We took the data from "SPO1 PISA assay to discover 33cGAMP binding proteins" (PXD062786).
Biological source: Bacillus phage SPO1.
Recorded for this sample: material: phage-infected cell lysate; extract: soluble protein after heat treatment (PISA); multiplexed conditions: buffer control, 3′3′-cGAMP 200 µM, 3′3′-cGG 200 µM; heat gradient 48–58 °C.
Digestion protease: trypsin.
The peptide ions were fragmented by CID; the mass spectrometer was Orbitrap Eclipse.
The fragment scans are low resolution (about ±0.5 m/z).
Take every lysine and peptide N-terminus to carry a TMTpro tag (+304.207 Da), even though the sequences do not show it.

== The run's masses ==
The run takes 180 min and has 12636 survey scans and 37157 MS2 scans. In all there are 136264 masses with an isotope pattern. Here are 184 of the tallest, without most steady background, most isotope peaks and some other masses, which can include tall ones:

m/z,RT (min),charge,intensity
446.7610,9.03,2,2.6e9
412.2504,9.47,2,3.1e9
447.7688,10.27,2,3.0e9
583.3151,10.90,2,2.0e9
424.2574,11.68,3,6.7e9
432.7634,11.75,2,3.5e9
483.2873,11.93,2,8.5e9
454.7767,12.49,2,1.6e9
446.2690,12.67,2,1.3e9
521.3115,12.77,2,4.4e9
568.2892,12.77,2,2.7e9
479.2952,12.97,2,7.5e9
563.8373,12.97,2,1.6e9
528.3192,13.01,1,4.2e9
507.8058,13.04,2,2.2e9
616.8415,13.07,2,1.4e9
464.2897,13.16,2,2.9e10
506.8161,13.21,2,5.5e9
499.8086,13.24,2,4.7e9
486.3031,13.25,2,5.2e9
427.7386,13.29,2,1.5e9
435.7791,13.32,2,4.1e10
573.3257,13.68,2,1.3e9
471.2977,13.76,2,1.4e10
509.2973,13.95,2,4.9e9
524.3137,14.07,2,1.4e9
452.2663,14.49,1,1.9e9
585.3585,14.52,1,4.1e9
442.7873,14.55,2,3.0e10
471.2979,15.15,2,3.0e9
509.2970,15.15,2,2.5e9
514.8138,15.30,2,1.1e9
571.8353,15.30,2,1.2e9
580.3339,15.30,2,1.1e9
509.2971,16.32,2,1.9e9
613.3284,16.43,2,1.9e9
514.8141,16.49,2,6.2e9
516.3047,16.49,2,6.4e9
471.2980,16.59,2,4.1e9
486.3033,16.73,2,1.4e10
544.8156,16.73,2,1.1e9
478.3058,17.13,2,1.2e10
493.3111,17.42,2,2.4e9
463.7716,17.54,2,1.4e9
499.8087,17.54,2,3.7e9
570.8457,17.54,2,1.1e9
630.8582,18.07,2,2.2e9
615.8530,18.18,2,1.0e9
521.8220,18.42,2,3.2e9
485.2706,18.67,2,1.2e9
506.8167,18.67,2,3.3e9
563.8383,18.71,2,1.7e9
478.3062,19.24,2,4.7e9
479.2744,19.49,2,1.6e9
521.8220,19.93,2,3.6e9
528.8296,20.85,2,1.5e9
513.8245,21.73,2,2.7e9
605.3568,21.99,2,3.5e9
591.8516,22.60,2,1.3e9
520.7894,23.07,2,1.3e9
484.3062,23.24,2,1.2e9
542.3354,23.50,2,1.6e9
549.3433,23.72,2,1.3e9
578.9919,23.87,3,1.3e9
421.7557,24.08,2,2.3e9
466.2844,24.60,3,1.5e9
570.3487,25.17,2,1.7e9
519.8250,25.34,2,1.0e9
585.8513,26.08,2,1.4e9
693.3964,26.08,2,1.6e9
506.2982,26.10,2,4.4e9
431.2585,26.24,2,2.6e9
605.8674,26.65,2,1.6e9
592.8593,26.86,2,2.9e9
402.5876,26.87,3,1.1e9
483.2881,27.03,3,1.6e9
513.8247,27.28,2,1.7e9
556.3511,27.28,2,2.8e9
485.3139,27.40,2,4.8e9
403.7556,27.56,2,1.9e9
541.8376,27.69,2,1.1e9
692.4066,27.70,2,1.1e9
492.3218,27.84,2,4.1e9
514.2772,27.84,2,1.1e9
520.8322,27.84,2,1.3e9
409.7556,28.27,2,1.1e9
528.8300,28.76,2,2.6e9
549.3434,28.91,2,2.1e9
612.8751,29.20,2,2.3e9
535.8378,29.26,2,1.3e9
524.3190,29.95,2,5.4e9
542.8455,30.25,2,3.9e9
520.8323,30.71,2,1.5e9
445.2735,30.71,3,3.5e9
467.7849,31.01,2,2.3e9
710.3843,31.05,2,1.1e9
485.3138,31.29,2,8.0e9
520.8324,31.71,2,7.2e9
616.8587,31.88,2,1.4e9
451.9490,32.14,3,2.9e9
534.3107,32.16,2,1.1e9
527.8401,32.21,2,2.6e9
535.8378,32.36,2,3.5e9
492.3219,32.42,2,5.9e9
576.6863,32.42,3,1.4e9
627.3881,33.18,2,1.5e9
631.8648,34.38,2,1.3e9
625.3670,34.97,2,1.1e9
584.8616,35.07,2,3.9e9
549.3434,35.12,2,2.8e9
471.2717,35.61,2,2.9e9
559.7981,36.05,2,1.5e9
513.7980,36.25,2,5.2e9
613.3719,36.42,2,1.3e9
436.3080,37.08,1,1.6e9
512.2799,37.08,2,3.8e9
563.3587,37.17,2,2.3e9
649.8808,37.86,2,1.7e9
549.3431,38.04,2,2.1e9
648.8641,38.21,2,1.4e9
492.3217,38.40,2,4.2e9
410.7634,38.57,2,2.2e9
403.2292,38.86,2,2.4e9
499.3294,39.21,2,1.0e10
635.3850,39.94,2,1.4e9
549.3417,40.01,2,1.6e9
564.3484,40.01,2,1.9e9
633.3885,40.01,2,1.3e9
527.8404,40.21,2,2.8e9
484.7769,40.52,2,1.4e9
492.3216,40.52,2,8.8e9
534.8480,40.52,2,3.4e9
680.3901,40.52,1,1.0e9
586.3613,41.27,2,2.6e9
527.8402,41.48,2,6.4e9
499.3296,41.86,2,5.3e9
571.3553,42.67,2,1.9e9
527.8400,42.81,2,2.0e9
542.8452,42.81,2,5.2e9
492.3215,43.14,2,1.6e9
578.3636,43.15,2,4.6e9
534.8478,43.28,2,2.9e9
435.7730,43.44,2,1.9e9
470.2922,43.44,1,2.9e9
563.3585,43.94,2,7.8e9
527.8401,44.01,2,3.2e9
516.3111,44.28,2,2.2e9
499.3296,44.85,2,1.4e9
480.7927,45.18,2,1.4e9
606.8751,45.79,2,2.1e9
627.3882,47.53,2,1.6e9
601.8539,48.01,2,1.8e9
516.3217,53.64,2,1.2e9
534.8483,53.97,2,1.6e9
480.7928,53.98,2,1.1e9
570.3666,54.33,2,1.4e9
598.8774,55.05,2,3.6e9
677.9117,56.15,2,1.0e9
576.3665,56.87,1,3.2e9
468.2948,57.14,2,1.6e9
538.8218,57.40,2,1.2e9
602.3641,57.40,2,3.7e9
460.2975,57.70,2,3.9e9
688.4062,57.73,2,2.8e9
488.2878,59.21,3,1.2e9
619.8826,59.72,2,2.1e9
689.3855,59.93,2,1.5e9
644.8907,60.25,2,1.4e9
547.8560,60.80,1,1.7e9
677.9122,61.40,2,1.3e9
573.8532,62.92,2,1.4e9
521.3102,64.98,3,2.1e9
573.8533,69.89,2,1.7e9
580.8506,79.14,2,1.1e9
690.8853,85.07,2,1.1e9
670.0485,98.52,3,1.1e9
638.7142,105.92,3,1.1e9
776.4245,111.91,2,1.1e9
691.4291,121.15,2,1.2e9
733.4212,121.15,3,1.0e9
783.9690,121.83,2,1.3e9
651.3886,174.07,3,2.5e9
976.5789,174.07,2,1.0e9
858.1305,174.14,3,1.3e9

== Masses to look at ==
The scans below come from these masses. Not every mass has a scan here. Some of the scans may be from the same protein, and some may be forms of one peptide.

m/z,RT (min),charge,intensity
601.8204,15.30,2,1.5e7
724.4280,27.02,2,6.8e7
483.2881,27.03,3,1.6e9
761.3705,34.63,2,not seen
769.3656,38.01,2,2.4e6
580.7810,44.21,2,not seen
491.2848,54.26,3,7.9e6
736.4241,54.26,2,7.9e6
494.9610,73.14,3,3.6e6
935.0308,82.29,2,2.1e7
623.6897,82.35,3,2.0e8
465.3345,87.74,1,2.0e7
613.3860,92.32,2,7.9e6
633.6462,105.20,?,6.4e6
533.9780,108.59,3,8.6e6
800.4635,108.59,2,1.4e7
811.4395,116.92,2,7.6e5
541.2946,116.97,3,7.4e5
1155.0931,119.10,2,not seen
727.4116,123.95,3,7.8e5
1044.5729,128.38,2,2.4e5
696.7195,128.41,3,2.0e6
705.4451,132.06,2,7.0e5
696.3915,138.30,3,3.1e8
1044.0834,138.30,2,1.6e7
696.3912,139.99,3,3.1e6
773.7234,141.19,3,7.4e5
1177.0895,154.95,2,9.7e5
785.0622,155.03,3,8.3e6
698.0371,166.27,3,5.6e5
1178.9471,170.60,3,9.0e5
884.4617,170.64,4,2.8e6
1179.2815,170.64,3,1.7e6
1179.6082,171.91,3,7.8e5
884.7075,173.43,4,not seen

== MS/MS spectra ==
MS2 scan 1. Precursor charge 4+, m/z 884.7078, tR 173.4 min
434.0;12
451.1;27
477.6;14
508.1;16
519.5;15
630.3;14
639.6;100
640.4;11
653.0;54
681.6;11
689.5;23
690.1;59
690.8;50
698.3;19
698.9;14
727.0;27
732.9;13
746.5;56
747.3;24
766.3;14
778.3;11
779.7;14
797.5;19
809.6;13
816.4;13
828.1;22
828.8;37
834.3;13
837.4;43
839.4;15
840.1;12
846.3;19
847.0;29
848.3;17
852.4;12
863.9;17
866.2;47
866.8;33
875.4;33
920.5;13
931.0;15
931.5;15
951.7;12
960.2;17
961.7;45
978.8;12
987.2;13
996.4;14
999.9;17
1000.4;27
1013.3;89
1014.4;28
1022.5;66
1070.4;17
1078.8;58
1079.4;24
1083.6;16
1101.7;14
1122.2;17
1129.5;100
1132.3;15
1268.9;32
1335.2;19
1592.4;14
Candidates: {"NM(+15.99)VN(+0.98)GYPGQIVYGETVLTPSDINVSDK": "leaning, 70%", "N(+0.98)M(+15.99)VNGYPGQIVYGETVLTPSDINVSDK": "doubtful, 20%"}
From: Gp16.2 (16.2, B6V2Q7)
Identified fragments (top candidate): y1 = 451.1, y3 = 653.0, b5 = 837.4, y13++ = 847.0, y5-H2O = 848.3, y5 = 866.2, y15-H2O++ = 931.0, b6 = 1000.4, b16-H2O++ = 1013.3, b16++ = 1022.5, b17++ = 1078.8, b18++ = 1129.5, y21++ = 1268.9

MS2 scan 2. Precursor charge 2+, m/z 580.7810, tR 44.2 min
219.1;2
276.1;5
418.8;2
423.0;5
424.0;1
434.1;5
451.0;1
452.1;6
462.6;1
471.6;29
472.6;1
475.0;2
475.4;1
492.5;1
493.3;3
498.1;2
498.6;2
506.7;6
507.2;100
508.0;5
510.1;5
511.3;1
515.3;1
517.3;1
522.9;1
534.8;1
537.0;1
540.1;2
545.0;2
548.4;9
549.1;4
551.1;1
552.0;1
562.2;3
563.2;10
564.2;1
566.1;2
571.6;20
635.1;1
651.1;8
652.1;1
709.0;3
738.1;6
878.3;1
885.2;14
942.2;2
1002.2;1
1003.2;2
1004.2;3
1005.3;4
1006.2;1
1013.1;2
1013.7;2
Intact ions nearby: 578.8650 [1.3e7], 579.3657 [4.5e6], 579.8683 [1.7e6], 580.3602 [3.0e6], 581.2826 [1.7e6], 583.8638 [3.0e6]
Candidates: {"FQASM(+15.99)GAE": "confident, 99%"}
Identified fragments: y2 = 219.1, y3 = 276.1, y4 = 423.0, y4 M+1 = 424.0, b1 = 452.1, y5 = 510.1, y5 M+1 = 511.3, b2-H2O = 562.2, b2-NH3 = 563.2, b2-NH3 M+1 = 564.2, prec-H2O++ = 571.6, b3 = 651.1, b3 M+1 = 652.1, y7 = 709.0, b4 = 738.1, b5 = 885.2, b6 = 942.2

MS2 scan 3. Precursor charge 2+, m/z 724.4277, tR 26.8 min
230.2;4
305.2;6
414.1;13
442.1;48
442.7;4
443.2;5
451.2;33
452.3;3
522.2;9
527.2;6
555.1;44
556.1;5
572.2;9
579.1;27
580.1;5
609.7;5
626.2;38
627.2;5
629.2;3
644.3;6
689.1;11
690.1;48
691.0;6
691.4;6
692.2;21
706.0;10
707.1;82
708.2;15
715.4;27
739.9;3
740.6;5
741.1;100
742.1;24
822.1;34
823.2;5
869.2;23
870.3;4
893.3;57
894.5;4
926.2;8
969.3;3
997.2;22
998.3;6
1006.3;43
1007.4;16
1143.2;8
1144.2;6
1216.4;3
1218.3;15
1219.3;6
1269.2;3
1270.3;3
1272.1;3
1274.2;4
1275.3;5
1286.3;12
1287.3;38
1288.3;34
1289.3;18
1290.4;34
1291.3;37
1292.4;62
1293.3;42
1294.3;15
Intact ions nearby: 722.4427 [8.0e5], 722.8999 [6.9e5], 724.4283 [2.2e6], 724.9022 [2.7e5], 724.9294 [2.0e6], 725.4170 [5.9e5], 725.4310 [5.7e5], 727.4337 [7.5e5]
Candidates: {"HLADQGAK": "confident, 99%"}
Identified fragments: a1 = 414.1, b1 = 442.1, y1 = 451.2, y1 M+1 = 452.3, y2 = 522.2, a2 = 527.2, b2 = 555.1, b2 M+1 = 556.1, y3 = 579.1, y3 M+1 = 580.1, b3 = 626.2, b3 M+1 = 627.2, y4-NH3 = 690.1, y4-NH3 M+1 = 691.0, y4 = 707.1, y4 M+1 = 708.2, prec-H2O++ = 715.4, b4 = 741.1, b4 M+1 = 742.1, y5 = 822.1, y5 M+1 = 823.2, b5 = 869.2, b5 M+1 = 870.3, y6 = 893.3, y6 M+1 = 894.5, b6 = 926.2, a7 = 969.3, b7 = 997.2, b7 M+1 = 998.3, y7 = 1006.3, y7 M+1 = 1007.4

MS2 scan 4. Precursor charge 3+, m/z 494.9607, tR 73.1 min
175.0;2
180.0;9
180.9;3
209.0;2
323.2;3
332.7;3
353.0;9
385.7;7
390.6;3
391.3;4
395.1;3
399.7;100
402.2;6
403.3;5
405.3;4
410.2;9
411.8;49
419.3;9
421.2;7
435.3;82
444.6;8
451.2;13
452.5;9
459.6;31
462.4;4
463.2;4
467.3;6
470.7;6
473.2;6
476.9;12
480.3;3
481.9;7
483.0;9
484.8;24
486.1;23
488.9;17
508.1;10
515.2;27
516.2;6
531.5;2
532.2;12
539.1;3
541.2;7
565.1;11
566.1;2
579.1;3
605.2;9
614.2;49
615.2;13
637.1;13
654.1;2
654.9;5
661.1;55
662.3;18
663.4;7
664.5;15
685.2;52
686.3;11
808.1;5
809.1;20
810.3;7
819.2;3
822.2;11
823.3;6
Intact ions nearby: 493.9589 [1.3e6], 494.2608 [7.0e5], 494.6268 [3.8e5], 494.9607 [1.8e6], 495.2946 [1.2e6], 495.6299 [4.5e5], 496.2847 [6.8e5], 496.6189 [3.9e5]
Candidates: {"NIEHAVIQVR": "confident, 99%"}
Identified fragments: y1 = 175.0, b4++ = 399.7, y7++ = 411.8, b5++ = 435.3, b6++ = 484.8, prec-H2O+++ = 488.9, y4 = 515.2, y4 M+1 = 516.2, b2 or b7-H2O++ = 532.2, b7++ = 541.2, b8++ = 605.2, y5 = 614.2, y5 M+1 = 615.2, b9++ = 654.9, b3 = 661.1, b3 M+1 = 662.3, y6 = 685.2, y6 M+1 = 686.3, y7 = 822.2, y7 M+1 = 823.3

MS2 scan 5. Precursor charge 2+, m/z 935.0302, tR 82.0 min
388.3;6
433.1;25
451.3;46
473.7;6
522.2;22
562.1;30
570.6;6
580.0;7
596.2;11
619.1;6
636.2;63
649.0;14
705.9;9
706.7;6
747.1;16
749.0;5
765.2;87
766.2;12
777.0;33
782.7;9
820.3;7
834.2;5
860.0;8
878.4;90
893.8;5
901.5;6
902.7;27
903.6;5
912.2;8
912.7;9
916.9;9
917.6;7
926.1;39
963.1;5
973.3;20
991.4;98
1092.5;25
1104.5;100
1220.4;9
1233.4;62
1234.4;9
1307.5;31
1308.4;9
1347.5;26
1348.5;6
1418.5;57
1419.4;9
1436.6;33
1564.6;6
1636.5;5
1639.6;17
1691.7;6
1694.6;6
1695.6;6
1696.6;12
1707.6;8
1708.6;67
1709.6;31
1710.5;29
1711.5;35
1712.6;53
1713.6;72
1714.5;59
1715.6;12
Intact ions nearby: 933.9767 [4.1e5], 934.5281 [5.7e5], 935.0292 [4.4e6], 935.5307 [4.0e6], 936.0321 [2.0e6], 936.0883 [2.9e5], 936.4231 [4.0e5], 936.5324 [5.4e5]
Candidates: {"QESQTLIENAK": "confident, 99%"}
Identified fragments: b1 = 433.1, y1 = 451.3, y2 = 522.2, b2 = 562.1, y3-NH3 = 619.1, y3 = 636.2, b3 = 649.0, y4-H2O = 747.1, y4 = 765.2, y4 M+1 = 766.2, b4 = 777.0, y5 = 878.4, prec-H2O++ = 926.1, b6-H2O = 973.3, y6 = 991.4, y7 = 1092.5, b7 = 1104.5, y8 = 1220.4, b8 = 1233.4, b8 M+1 = 1234.4, y9 = 1307.5, y9 M+1 = 1308.4, b9 = 1347.5, b9 M+1 = 1348.5, b10 = 1418.5, b10 M+1 = 1419.4, y10 = 1436.6

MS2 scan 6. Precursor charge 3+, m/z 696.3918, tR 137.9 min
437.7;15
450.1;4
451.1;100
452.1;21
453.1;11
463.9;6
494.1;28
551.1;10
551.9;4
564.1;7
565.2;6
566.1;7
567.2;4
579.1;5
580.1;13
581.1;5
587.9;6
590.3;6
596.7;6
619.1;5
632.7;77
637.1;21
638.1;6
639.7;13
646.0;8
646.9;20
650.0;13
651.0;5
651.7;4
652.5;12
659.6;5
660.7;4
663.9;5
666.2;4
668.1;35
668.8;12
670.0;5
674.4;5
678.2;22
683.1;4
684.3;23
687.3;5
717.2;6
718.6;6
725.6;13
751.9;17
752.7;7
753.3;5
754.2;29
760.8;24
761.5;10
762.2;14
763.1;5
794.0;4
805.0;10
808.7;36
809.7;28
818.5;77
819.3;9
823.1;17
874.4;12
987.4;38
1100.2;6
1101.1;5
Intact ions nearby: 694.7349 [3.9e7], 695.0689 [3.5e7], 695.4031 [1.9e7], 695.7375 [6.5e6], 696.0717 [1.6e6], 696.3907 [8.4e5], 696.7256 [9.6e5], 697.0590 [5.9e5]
Candidates: {"SANIALINYADGEK": "confident, 99%"}
Identified fragments: b6++ = 437.7, y1 = 451.1, y1 M+1 = 452.1, b7++ = 494.1, b8++ or y7++ = 551.1, y2 = 580.1, y2 M+1 = 581.1, b9++ = 632.7, y3 = 637.1, y3 M+1 = 638.1, b10++ = 668.1, b11++ = 725.6, b12++ = 754.2, b13++ = 818.5, y5 = 823.1, b6 = 874.4, b7 = 987.4

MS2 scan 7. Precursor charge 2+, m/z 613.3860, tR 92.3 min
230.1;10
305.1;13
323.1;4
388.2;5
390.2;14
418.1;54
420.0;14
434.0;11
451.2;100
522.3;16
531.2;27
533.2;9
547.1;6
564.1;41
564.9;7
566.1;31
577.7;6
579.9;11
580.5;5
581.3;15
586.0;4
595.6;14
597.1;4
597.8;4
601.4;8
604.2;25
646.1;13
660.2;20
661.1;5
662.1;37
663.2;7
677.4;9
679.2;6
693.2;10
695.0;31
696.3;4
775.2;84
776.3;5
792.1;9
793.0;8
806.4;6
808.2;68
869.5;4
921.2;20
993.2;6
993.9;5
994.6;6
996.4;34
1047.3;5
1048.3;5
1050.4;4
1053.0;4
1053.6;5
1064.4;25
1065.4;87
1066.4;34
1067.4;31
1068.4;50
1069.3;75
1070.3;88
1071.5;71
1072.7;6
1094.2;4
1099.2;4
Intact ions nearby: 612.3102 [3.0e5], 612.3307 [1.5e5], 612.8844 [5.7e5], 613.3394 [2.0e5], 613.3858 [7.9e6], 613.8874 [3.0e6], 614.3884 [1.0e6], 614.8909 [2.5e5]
Candidates: unknown

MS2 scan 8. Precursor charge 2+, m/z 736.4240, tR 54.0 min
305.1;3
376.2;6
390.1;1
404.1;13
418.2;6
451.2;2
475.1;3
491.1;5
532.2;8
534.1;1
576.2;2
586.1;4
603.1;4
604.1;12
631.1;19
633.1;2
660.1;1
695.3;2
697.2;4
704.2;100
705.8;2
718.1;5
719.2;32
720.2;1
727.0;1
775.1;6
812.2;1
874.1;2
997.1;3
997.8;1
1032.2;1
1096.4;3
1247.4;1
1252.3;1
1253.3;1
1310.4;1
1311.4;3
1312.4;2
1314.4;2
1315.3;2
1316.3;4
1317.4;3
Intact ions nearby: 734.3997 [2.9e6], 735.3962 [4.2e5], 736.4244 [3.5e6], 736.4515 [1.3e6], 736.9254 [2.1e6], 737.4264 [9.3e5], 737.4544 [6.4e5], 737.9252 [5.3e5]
Candidates: {"AVGQDVM(+15.99)K": "fairly confident, 90%"}
Identified fragments: b1 = 376.2, y1 = 451.2, b2 = 475.1, b3 = 532.2, y3 = 697.2, b5 = 775.1, y7 = 1096.4

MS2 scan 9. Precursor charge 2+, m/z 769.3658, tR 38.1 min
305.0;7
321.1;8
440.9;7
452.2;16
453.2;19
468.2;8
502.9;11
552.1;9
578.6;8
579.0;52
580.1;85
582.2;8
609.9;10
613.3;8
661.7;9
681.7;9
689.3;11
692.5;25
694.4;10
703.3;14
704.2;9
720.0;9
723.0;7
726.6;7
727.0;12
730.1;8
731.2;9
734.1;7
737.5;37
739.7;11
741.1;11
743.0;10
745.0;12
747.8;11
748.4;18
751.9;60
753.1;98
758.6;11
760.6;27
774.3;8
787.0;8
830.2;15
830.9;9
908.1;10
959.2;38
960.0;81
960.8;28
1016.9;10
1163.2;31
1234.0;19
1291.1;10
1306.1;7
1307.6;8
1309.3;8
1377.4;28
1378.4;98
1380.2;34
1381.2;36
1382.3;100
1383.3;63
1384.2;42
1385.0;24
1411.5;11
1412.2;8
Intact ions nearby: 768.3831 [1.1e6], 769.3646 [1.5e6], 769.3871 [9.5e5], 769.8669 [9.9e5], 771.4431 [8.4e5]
Candidates: unassigned

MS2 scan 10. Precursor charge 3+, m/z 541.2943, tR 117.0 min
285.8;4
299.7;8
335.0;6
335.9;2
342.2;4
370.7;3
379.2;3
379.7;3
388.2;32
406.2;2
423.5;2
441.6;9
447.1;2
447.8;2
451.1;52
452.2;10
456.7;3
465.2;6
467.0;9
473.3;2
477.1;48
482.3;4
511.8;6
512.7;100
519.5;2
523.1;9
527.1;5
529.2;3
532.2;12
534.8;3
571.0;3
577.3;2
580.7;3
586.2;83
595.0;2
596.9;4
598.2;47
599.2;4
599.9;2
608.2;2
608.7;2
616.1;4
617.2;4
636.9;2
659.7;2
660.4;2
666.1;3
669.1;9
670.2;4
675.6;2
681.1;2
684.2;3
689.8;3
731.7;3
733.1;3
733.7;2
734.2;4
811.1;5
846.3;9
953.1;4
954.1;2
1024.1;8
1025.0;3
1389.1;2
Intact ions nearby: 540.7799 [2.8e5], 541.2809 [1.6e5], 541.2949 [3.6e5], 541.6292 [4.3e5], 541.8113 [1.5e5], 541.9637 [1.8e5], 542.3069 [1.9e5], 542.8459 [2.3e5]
Candidates: {"FEDDAAAFK": "confident, 99%"}
Identified fragments: y2++ = 299.7, y3++ = 335.0, y4++ = 370.7, b5++ = 441.6, y1 = 451.1, y1 M+1 = 452.2, b6++ = 477.1, b7++ = 512.7, b8++ = 586.2, y2 = 598.2, y2 M+1 = 599.2, y3 = 669.1, y3 M+1 = 670.2, b4 = 811.1, b6 = 953.1, b6 M+1 = 954.1, b7 = 1024.1, b7 M+1 = 1025.0

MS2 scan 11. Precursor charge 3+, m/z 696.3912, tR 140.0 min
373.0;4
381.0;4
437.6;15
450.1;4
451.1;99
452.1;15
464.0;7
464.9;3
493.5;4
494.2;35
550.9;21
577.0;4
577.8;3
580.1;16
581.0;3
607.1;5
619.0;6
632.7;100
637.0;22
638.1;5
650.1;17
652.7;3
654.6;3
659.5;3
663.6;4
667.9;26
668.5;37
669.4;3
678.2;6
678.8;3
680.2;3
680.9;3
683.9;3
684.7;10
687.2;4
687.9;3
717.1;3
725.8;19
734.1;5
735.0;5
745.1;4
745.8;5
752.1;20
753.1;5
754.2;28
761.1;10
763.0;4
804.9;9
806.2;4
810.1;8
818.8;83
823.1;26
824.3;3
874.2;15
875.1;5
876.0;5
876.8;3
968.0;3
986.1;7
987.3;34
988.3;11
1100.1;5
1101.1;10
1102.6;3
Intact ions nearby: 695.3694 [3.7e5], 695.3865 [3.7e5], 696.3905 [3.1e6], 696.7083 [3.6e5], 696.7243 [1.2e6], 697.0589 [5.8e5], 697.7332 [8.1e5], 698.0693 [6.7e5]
Same precursor as scan 6, but 2 min later. The peaks in common include scan 6's b10++, b11++, b12++, b13++, y1, y2, y3 and y5.
Candidates: {"SANIALINYADGEK": "confident, 99%"}
Identified fragments: b6++ = 437.6, y1 = 451.1, y1 M+1 = 452.1, b7++ = 494.2, b8++ or y7++ = 550.9, b3 = 577.0, y2 = 580.1, y2 M+1 = 581.0, y8++ = 607.1, y3-H2O = 619.0, b9++ = 632.7, y3 = 637.0, y3 M+1 = 638.1, y9++ = 663.6, b10++ = 668.5, b11++ = 725.8, y4-H2O = 734.1, y4 = 752.1, y4 M+1 = 753.1, b12++ = 754.2, b5 = 761.1, b13++ = 818.8, y5 = 823.1, b6 = 874.2, b6 M+1 = 875.1, y6 = 986.1, b7 = 987.3, b7 M+1 = 988.3

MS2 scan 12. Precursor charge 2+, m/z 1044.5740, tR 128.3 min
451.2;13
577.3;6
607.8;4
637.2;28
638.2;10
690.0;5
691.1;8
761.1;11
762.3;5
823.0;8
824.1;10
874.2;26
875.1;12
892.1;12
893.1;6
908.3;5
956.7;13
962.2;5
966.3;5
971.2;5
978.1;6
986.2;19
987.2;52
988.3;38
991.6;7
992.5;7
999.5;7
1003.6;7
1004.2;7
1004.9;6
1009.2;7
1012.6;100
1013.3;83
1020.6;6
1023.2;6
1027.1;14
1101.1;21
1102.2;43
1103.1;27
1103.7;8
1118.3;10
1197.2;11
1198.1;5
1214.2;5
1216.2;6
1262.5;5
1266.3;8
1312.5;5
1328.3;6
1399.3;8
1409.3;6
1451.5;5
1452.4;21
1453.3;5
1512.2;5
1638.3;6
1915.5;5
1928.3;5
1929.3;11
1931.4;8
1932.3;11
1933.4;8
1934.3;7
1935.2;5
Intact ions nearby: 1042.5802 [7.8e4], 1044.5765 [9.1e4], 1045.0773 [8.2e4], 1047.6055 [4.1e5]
Compared with scan 6, the neutral mass is about 0.98 Da heavier. The peaks in common include that scan's b6, b7, y1, y3 and y5.
Candidates: {"SANIALIN(+0.98)YADGEK": "confident, 98%"}
Identified fragments: y1 = 451.2, b3 = 577.3, y3 = 637.2, y3 M+1 = 638.2, b4 = 690.0, b5 = 761.1, y5 = 823.0, b6 = 874.2, b6 M+1 = 875.1, y6 = 986.2, b7 = 987.2, b7 M+1 = 988.3, y7 = 1101.1, b8 = 1102.2, b8 M+1 = 1103.1, y8-NH3 = 1197.2, y8-NH3 M+1 = 1198.1, y8 = 1214.2, b11 = 1451.5

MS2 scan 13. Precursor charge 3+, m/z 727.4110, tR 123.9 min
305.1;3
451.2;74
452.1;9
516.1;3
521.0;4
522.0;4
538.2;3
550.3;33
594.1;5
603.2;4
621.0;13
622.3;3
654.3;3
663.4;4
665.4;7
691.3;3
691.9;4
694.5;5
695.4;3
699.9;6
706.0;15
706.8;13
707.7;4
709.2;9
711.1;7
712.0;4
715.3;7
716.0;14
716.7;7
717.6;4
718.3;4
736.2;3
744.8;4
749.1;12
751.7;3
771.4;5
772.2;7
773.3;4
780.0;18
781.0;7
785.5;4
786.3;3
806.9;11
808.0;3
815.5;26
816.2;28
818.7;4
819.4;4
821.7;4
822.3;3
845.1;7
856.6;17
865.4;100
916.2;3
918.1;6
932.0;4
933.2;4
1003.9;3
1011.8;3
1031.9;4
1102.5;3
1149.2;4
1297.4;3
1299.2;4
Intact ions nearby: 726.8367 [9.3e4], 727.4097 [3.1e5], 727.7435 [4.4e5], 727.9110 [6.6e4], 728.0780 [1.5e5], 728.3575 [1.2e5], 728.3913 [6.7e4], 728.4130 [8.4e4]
Candidates: {"ANEILDAANNTGAAVK": "confident, 99%"}
Identified fragments: y1 = 451.2, y1 M+1 = 452.1, y2 = 550.3, y3 = 621.0, b11++ or y12-H2O++ = 716.0, b12++ = 744.8, y5 = 749.1, b13++ = 780.0, b14-H2O++ = 806.9, b14++ = 816.2, b5 = 845.1, b15-H2O++ or b15-NH3++ = 856.6, b15++ = 865.4, b8 = 1102.5, y9 = 1149.2

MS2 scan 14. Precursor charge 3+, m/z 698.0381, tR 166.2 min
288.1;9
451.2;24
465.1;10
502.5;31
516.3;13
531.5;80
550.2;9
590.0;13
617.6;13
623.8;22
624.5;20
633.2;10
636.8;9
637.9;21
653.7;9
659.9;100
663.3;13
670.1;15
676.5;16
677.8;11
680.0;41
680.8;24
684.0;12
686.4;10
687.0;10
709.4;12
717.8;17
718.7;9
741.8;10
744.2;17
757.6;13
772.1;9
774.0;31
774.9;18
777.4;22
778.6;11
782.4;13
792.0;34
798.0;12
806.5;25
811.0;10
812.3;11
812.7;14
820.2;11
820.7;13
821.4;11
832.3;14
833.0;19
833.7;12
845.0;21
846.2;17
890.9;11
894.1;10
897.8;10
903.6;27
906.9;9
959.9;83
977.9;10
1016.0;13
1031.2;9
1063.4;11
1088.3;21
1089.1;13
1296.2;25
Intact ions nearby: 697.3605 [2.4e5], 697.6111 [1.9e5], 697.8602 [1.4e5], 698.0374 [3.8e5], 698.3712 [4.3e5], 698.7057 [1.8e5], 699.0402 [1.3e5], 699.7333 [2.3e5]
Candidates: {"GTISEVIGWANEDQIR": "confident, 99%"}
Identified fragments: y2 = 288.1, b7++ = 502.5, y8++ = 516.3, b8++ = 531.5, y5 or b10++ = 659.9, y6 = 774.0, y6 M+1 = 774.9, b5 = 792.0, y7 = 845.0, b15++ = 959.9, y8 = 1031.2, y9 = 1088.3, y9 M+1 = 1089.1

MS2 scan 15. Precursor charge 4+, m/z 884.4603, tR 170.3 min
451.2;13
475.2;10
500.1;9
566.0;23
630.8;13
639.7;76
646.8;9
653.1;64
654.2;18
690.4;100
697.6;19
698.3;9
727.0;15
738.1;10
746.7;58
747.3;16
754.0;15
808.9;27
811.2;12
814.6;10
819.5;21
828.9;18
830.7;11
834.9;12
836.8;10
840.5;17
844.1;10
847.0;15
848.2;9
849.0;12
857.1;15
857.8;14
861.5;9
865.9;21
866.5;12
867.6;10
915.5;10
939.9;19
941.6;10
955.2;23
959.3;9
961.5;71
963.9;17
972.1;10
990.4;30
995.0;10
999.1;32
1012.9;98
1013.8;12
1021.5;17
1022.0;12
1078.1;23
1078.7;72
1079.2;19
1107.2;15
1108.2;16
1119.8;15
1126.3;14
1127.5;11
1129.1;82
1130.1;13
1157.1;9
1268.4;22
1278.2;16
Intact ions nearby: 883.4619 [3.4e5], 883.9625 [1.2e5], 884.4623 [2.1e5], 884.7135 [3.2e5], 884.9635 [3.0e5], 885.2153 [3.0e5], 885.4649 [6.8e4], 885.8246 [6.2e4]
Candidates: {"NM(+15.99)VNGYPGQIVYGETVLTPSDINVSDK": "confident, 99%"}
From: Gp16.2 (16.2, B6V2Q7)
Identified fragments: y1 = 451.2, y2 or b2 = 566.0, y9++ = 639.7, y3 = 653.1, y3 M+1 = 654.2, y10++ = 690.4, y11++ = 746.7, y13++ = 847.0, b13++ = 857.1, y15++ = 939.9, b6 = 999.1, y16++ = 1021.5, b16++ = 1022.0, b17++ = 1078.7, b18++ = 1129.1, y21++ = 1268.4, y9 or b21++ = 1278.2

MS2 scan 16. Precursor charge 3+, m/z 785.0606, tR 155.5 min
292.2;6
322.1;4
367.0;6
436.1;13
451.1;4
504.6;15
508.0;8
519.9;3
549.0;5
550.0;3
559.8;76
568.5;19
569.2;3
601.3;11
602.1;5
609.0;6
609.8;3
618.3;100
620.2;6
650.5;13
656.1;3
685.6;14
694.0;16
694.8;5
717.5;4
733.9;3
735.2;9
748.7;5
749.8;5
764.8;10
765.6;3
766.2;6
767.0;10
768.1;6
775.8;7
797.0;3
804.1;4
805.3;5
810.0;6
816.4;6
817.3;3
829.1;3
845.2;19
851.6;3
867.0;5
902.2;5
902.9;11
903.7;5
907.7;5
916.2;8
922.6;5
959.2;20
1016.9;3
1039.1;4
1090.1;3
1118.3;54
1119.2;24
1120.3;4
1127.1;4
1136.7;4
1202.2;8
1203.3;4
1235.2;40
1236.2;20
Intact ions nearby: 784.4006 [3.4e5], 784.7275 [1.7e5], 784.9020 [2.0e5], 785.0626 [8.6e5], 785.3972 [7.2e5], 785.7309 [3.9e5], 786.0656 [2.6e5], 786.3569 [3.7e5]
Candidates: {"FTYEYQVPSEANAINFR": "confident, 99%"}
From: Gp16.2 (16.2, B6V2Q7)
Identified fragments: y2 = 322.1, y3 = 436.1, b5++ = 504.6, y4 = 549.0, y10++ = 559.8, b6++ = 568.5, b7++ = 618.3, y5 = 620.2, y7 = 805.3, b4 = 845.2, b13++ = 902.9, b14++ = 959.2, y10 = 1118.3, y10 M+1 = 1119.2, b7 = 1235.2, b7 M+1 = 1236.2

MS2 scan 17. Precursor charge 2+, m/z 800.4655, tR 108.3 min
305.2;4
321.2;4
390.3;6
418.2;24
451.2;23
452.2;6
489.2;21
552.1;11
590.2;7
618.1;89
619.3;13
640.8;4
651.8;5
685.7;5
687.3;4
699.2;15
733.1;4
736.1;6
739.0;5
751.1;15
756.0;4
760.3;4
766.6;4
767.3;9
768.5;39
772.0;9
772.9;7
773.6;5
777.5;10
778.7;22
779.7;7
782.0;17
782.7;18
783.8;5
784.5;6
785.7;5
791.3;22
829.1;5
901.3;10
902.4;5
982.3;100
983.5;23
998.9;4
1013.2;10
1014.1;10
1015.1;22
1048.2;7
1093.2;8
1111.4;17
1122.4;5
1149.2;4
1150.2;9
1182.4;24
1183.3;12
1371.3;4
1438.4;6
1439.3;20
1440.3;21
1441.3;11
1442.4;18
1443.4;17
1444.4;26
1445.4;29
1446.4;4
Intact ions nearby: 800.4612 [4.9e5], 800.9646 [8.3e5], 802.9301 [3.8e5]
Candidates: {"LAEPGEFTK": "confident, 99%"}
Identified fragments: b1 = 418.2, y1 = 451.2, y1 M+1 = 452.2, b2 = 489.2, y2 = 552.1, a3 = 590.2, b3 = 618.1, a4 = 687.3, y3 = 699.2, prec-H2O++ = 791.3, b6 = 901.3, b6 M+1 = 902.4, y6 = 982.3, y6 M+1 = 983.5, y7 = 1111.4, y8 = 1182.4, y8 M+1 = 1183.3

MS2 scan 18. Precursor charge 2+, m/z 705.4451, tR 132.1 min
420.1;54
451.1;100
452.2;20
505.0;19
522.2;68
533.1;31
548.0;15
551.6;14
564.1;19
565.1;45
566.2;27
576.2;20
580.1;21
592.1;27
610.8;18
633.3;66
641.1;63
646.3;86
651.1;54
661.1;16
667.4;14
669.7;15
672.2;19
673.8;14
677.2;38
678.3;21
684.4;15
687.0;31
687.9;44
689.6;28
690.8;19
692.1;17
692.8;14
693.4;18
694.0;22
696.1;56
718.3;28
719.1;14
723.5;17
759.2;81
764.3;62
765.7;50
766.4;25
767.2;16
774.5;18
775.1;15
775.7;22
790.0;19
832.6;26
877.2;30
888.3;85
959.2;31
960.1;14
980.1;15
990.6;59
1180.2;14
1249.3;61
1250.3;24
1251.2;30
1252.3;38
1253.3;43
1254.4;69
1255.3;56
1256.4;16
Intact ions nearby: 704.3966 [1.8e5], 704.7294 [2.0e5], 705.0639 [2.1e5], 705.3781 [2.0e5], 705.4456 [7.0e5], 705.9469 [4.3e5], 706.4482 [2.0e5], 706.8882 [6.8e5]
Candidates: {"DLLLEAK": "confident, 99%"}
From: Gp16.2 (16.2, B6V2Q7)
Identified fragments: b1 = 420.1, y1 = 451.1, y1 M+1 = 452.2, y2 = 522.2, b2 = 533.1, b3 = 646.3, y3 = 651.1, prec-H2O++ = 696.1, b4 = 759.2, y4 = 764.3, y5 = 877.2, b5 = 888.3, y6 = 990.6

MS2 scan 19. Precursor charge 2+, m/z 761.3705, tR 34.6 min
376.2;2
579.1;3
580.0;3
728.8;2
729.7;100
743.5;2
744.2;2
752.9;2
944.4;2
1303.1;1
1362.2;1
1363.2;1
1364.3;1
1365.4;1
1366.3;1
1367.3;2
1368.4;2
Candidates: {"AM(+15.99)AYGEGPSYR": "tentative, 60%", "something unlisted": "tentative, 40%"}
Identified fragments: y5 = 579.1

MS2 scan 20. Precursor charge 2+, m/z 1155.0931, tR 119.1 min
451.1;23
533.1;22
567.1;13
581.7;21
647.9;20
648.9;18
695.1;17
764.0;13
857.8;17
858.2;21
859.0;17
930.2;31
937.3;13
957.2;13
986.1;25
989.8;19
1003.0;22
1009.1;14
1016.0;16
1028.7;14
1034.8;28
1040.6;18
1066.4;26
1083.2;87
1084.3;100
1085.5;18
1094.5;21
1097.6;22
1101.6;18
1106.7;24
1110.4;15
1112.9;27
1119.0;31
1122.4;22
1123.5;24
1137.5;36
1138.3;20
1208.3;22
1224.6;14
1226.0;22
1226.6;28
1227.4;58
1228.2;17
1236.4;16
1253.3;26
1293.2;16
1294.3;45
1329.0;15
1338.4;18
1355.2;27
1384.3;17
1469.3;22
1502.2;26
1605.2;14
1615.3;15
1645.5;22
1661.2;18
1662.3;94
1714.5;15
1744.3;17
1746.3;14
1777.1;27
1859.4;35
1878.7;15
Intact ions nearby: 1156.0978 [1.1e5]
Candidates: {"IDDGSYQPISAYEDK": "confident, 99%"}
From: Gp16.2 (16.2, B6V2Q7)
Identified fragments: y1 = 451.1, b2 = 533.1, y3 = 695.1, y4 = 858.2, b6-H2O = 937.3, b7-NH3 = 1066.4, b7 = 1083.2, y8 = 1226.6

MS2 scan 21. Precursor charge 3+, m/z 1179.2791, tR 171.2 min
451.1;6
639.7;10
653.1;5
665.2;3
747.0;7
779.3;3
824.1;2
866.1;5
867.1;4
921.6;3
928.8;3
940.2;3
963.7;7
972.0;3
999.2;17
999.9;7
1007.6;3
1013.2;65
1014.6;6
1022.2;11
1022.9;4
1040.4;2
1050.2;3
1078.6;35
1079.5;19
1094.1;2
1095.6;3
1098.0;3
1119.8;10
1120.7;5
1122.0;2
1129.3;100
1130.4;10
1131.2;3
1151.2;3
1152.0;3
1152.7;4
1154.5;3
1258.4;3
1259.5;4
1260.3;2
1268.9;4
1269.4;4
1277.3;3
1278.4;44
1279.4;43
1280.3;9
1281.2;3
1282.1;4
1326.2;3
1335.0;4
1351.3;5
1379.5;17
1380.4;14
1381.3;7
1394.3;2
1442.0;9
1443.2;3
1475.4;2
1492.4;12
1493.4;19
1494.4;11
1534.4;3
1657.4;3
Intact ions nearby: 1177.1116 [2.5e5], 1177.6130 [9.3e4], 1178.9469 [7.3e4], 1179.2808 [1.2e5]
Candidates: {"NM(+15.99)VNGYPGQIVYGETVLTPSDINVSDK with an M+1 precursor": "fairly confident, 90%"}
From: Gp16.2 (16.2, B6V2Q7)
Identified fragments: y1 = 451.1, y9++ = 639.7, y3 = 653.1, b3 = 665.2, b4 = 779.3, b6 = 999.2, b16++ = 1022.2, b17++ = 1078.6, b18-H2O++ = 1119.8, b18++ = 1129.3, b21-H2O++ = 1269.4, y9 = 1278.4, y9 M+1 = 1279.4, b22++ = 1335.0, y10 = 1379.5, y10 M+1 = 1380.4, b10 = 1394.3, b24++ = 1442.0, y11 = 1492.4, b11 = 1493.4, b11 M+1 = 1494.4

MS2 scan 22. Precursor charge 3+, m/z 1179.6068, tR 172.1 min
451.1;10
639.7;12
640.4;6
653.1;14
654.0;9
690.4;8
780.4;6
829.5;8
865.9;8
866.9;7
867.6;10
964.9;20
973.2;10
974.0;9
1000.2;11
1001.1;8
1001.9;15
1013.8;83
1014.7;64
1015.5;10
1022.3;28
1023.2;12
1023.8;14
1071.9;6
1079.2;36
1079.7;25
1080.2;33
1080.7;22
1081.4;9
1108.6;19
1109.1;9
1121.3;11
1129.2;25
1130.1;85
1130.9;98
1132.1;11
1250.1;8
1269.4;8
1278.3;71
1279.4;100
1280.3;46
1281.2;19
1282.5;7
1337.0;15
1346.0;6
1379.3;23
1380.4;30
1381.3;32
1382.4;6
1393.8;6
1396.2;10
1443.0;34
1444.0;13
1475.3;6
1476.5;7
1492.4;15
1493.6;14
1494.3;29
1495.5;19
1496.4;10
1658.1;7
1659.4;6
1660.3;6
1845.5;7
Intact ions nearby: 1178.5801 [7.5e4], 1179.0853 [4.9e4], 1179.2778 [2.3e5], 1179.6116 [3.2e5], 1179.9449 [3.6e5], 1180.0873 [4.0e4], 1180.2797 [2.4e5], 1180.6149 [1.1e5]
Candidates: {"NM(+15.99)VN(+0.98)GYPGQIVYGETVLTPSDINVSDK with an M+1 precursor": "tentative, 60%", "N(+0.98)M(+15.99)VNGYPGQIVYGETVLTPSDINVSDK with an M+1 precursor": "doubtful, 5%", "something unlisted": "doubtful, 35%"}
From: Gp16.2 (16.2, B6V2Q7), if the peptide is right
Identified fragments (top candidate): y1 = 451.1, y9++ = 639.7, y3 = 653.1, y10++ = 690.4, b15++ = 973.2, b6 = 1000.2, b6 M+1 = 1001.1, b16++ = 1022.3, b17++ or b7-H2O = 1079.2, b18++ = 1129.2, y9 = 1278.3, b21++ = 1279.4, y10 = 1379.3, y11-NH3 = 1475.3, y11 = 1492.4, b11 = 1494.3, b11 M+1 = 1495.5

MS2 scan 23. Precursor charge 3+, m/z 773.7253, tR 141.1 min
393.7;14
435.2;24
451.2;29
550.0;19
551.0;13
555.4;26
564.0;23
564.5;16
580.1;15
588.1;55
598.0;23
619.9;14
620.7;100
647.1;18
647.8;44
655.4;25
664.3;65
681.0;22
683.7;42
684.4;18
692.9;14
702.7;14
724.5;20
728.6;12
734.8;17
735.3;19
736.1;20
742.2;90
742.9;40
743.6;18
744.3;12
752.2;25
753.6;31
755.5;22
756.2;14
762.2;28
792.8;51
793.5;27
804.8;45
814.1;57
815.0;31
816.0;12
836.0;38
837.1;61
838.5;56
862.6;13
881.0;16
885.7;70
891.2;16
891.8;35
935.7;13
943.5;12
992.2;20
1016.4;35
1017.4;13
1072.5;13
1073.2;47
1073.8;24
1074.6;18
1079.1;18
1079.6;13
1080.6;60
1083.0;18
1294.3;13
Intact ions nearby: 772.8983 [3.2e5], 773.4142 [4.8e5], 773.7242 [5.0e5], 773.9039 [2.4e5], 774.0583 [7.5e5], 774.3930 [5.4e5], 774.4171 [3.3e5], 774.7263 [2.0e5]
Candidates: {"AM(+15.99)QYPSEISGVTNADFLR": "fairly confident, 90%"}
Identified fragments: y3 = 435.2, b9-H2O++ = 655.4, b9++ = 664.3, b10++ = 692.9, y6 = 735.3, b11++ = 742.2, y14++ = 753.6, b12++ = 792.8, b14++ = 885.7, y8 = 935.7, b16++ = 1016.4, b17++ = 1073.2, y10 = 1079.6

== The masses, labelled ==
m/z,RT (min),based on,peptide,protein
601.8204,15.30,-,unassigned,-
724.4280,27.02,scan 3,HLADQGAK,-
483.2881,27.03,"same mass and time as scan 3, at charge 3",HLADQGAK,-
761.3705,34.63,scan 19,AM(+15.99)AYGEGPSYR (uncertain),-
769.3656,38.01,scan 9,unassigned,-
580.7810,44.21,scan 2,FQASM(+15.99)GAE,-
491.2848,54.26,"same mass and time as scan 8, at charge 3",AVGQDVM(+15.99)K,-
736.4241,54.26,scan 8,AVGQDVM(+15.99)K,-
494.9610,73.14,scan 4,NIEHAVIQVR,-
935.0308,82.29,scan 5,QESQTLIENAK,-
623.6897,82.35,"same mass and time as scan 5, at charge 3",QESQTLIENAK,-
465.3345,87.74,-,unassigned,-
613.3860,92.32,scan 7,unassigned,-
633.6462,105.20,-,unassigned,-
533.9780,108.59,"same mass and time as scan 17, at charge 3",LAEPGEFTK,-
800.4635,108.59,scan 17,LAEPGEFTK,-
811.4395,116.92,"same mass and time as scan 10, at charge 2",FEDDAAAFK,-
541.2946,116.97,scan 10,FEDDAAAFK,-
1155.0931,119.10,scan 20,IDDGSYQPISAYEDK,Gp16.2 (B6V2Q7)
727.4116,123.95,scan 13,ANEILDAANNTGAAVK,-
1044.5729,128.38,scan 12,SANIALIN(+0.98)YADGEK,-
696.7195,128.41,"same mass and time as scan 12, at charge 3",SANIALIN(+0.98)YADGEK,-
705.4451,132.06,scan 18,DLLLEAK,Gp16.2 (B6V2Q7)
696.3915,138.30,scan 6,SANIALINYADGEK,-
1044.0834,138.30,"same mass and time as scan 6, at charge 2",SANIALINYADGEK,-
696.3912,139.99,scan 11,SANIALINYADGEK,-
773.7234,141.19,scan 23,AM(+15.99)QYPSEISGVTNADFLR,-
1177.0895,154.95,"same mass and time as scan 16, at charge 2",FTYEYQVPSEANAINFR,Gp16.2 (B6V2Q7)
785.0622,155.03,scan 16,FTYEYQVPSEANAINFR,Gp16.2 (B6V2Q7)
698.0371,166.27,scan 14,GTISEVIGWANEDQIR,-
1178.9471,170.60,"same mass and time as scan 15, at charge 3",NM(+15.99)VNGYPGQIVYGETVLTPSDINVSDK,Gp16.2 (B6V2Q7)
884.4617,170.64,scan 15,NM(+15.99)VNGYPGQIVYGETVLTPSDINVSDK,Gp16.2 (B6V2Q7)
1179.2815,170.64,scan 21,NM(+15.99)VNGYPGQIVYGETVLTPSDINVSDK with an M+1 precursor,Gp16.2 (B6V2Q7)
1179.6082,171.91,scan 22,NM(+15.99)VN(+0.98)GYPGQIVYGETVLTPSDINVSDK with an M+1 precursor (uncertain),"Gp16.2 (B6V2Q7), if the peptide is right"
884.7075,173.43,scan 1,NM(+15.99)VN(+0.98)GYPGQIVYGETVLTPSDINVSDK (site uncertain),Gp16.2 (B6V2Q7)

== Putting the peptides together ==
- Scans 1, 15, 16, 18, 20 and 21: 4 peptides of Gp16.2 (16.2, B6V2Q7). These scans cover residues 817-843, 975-996 and 1089-1105 of its 1129 residues. Scan 22 may belong here too.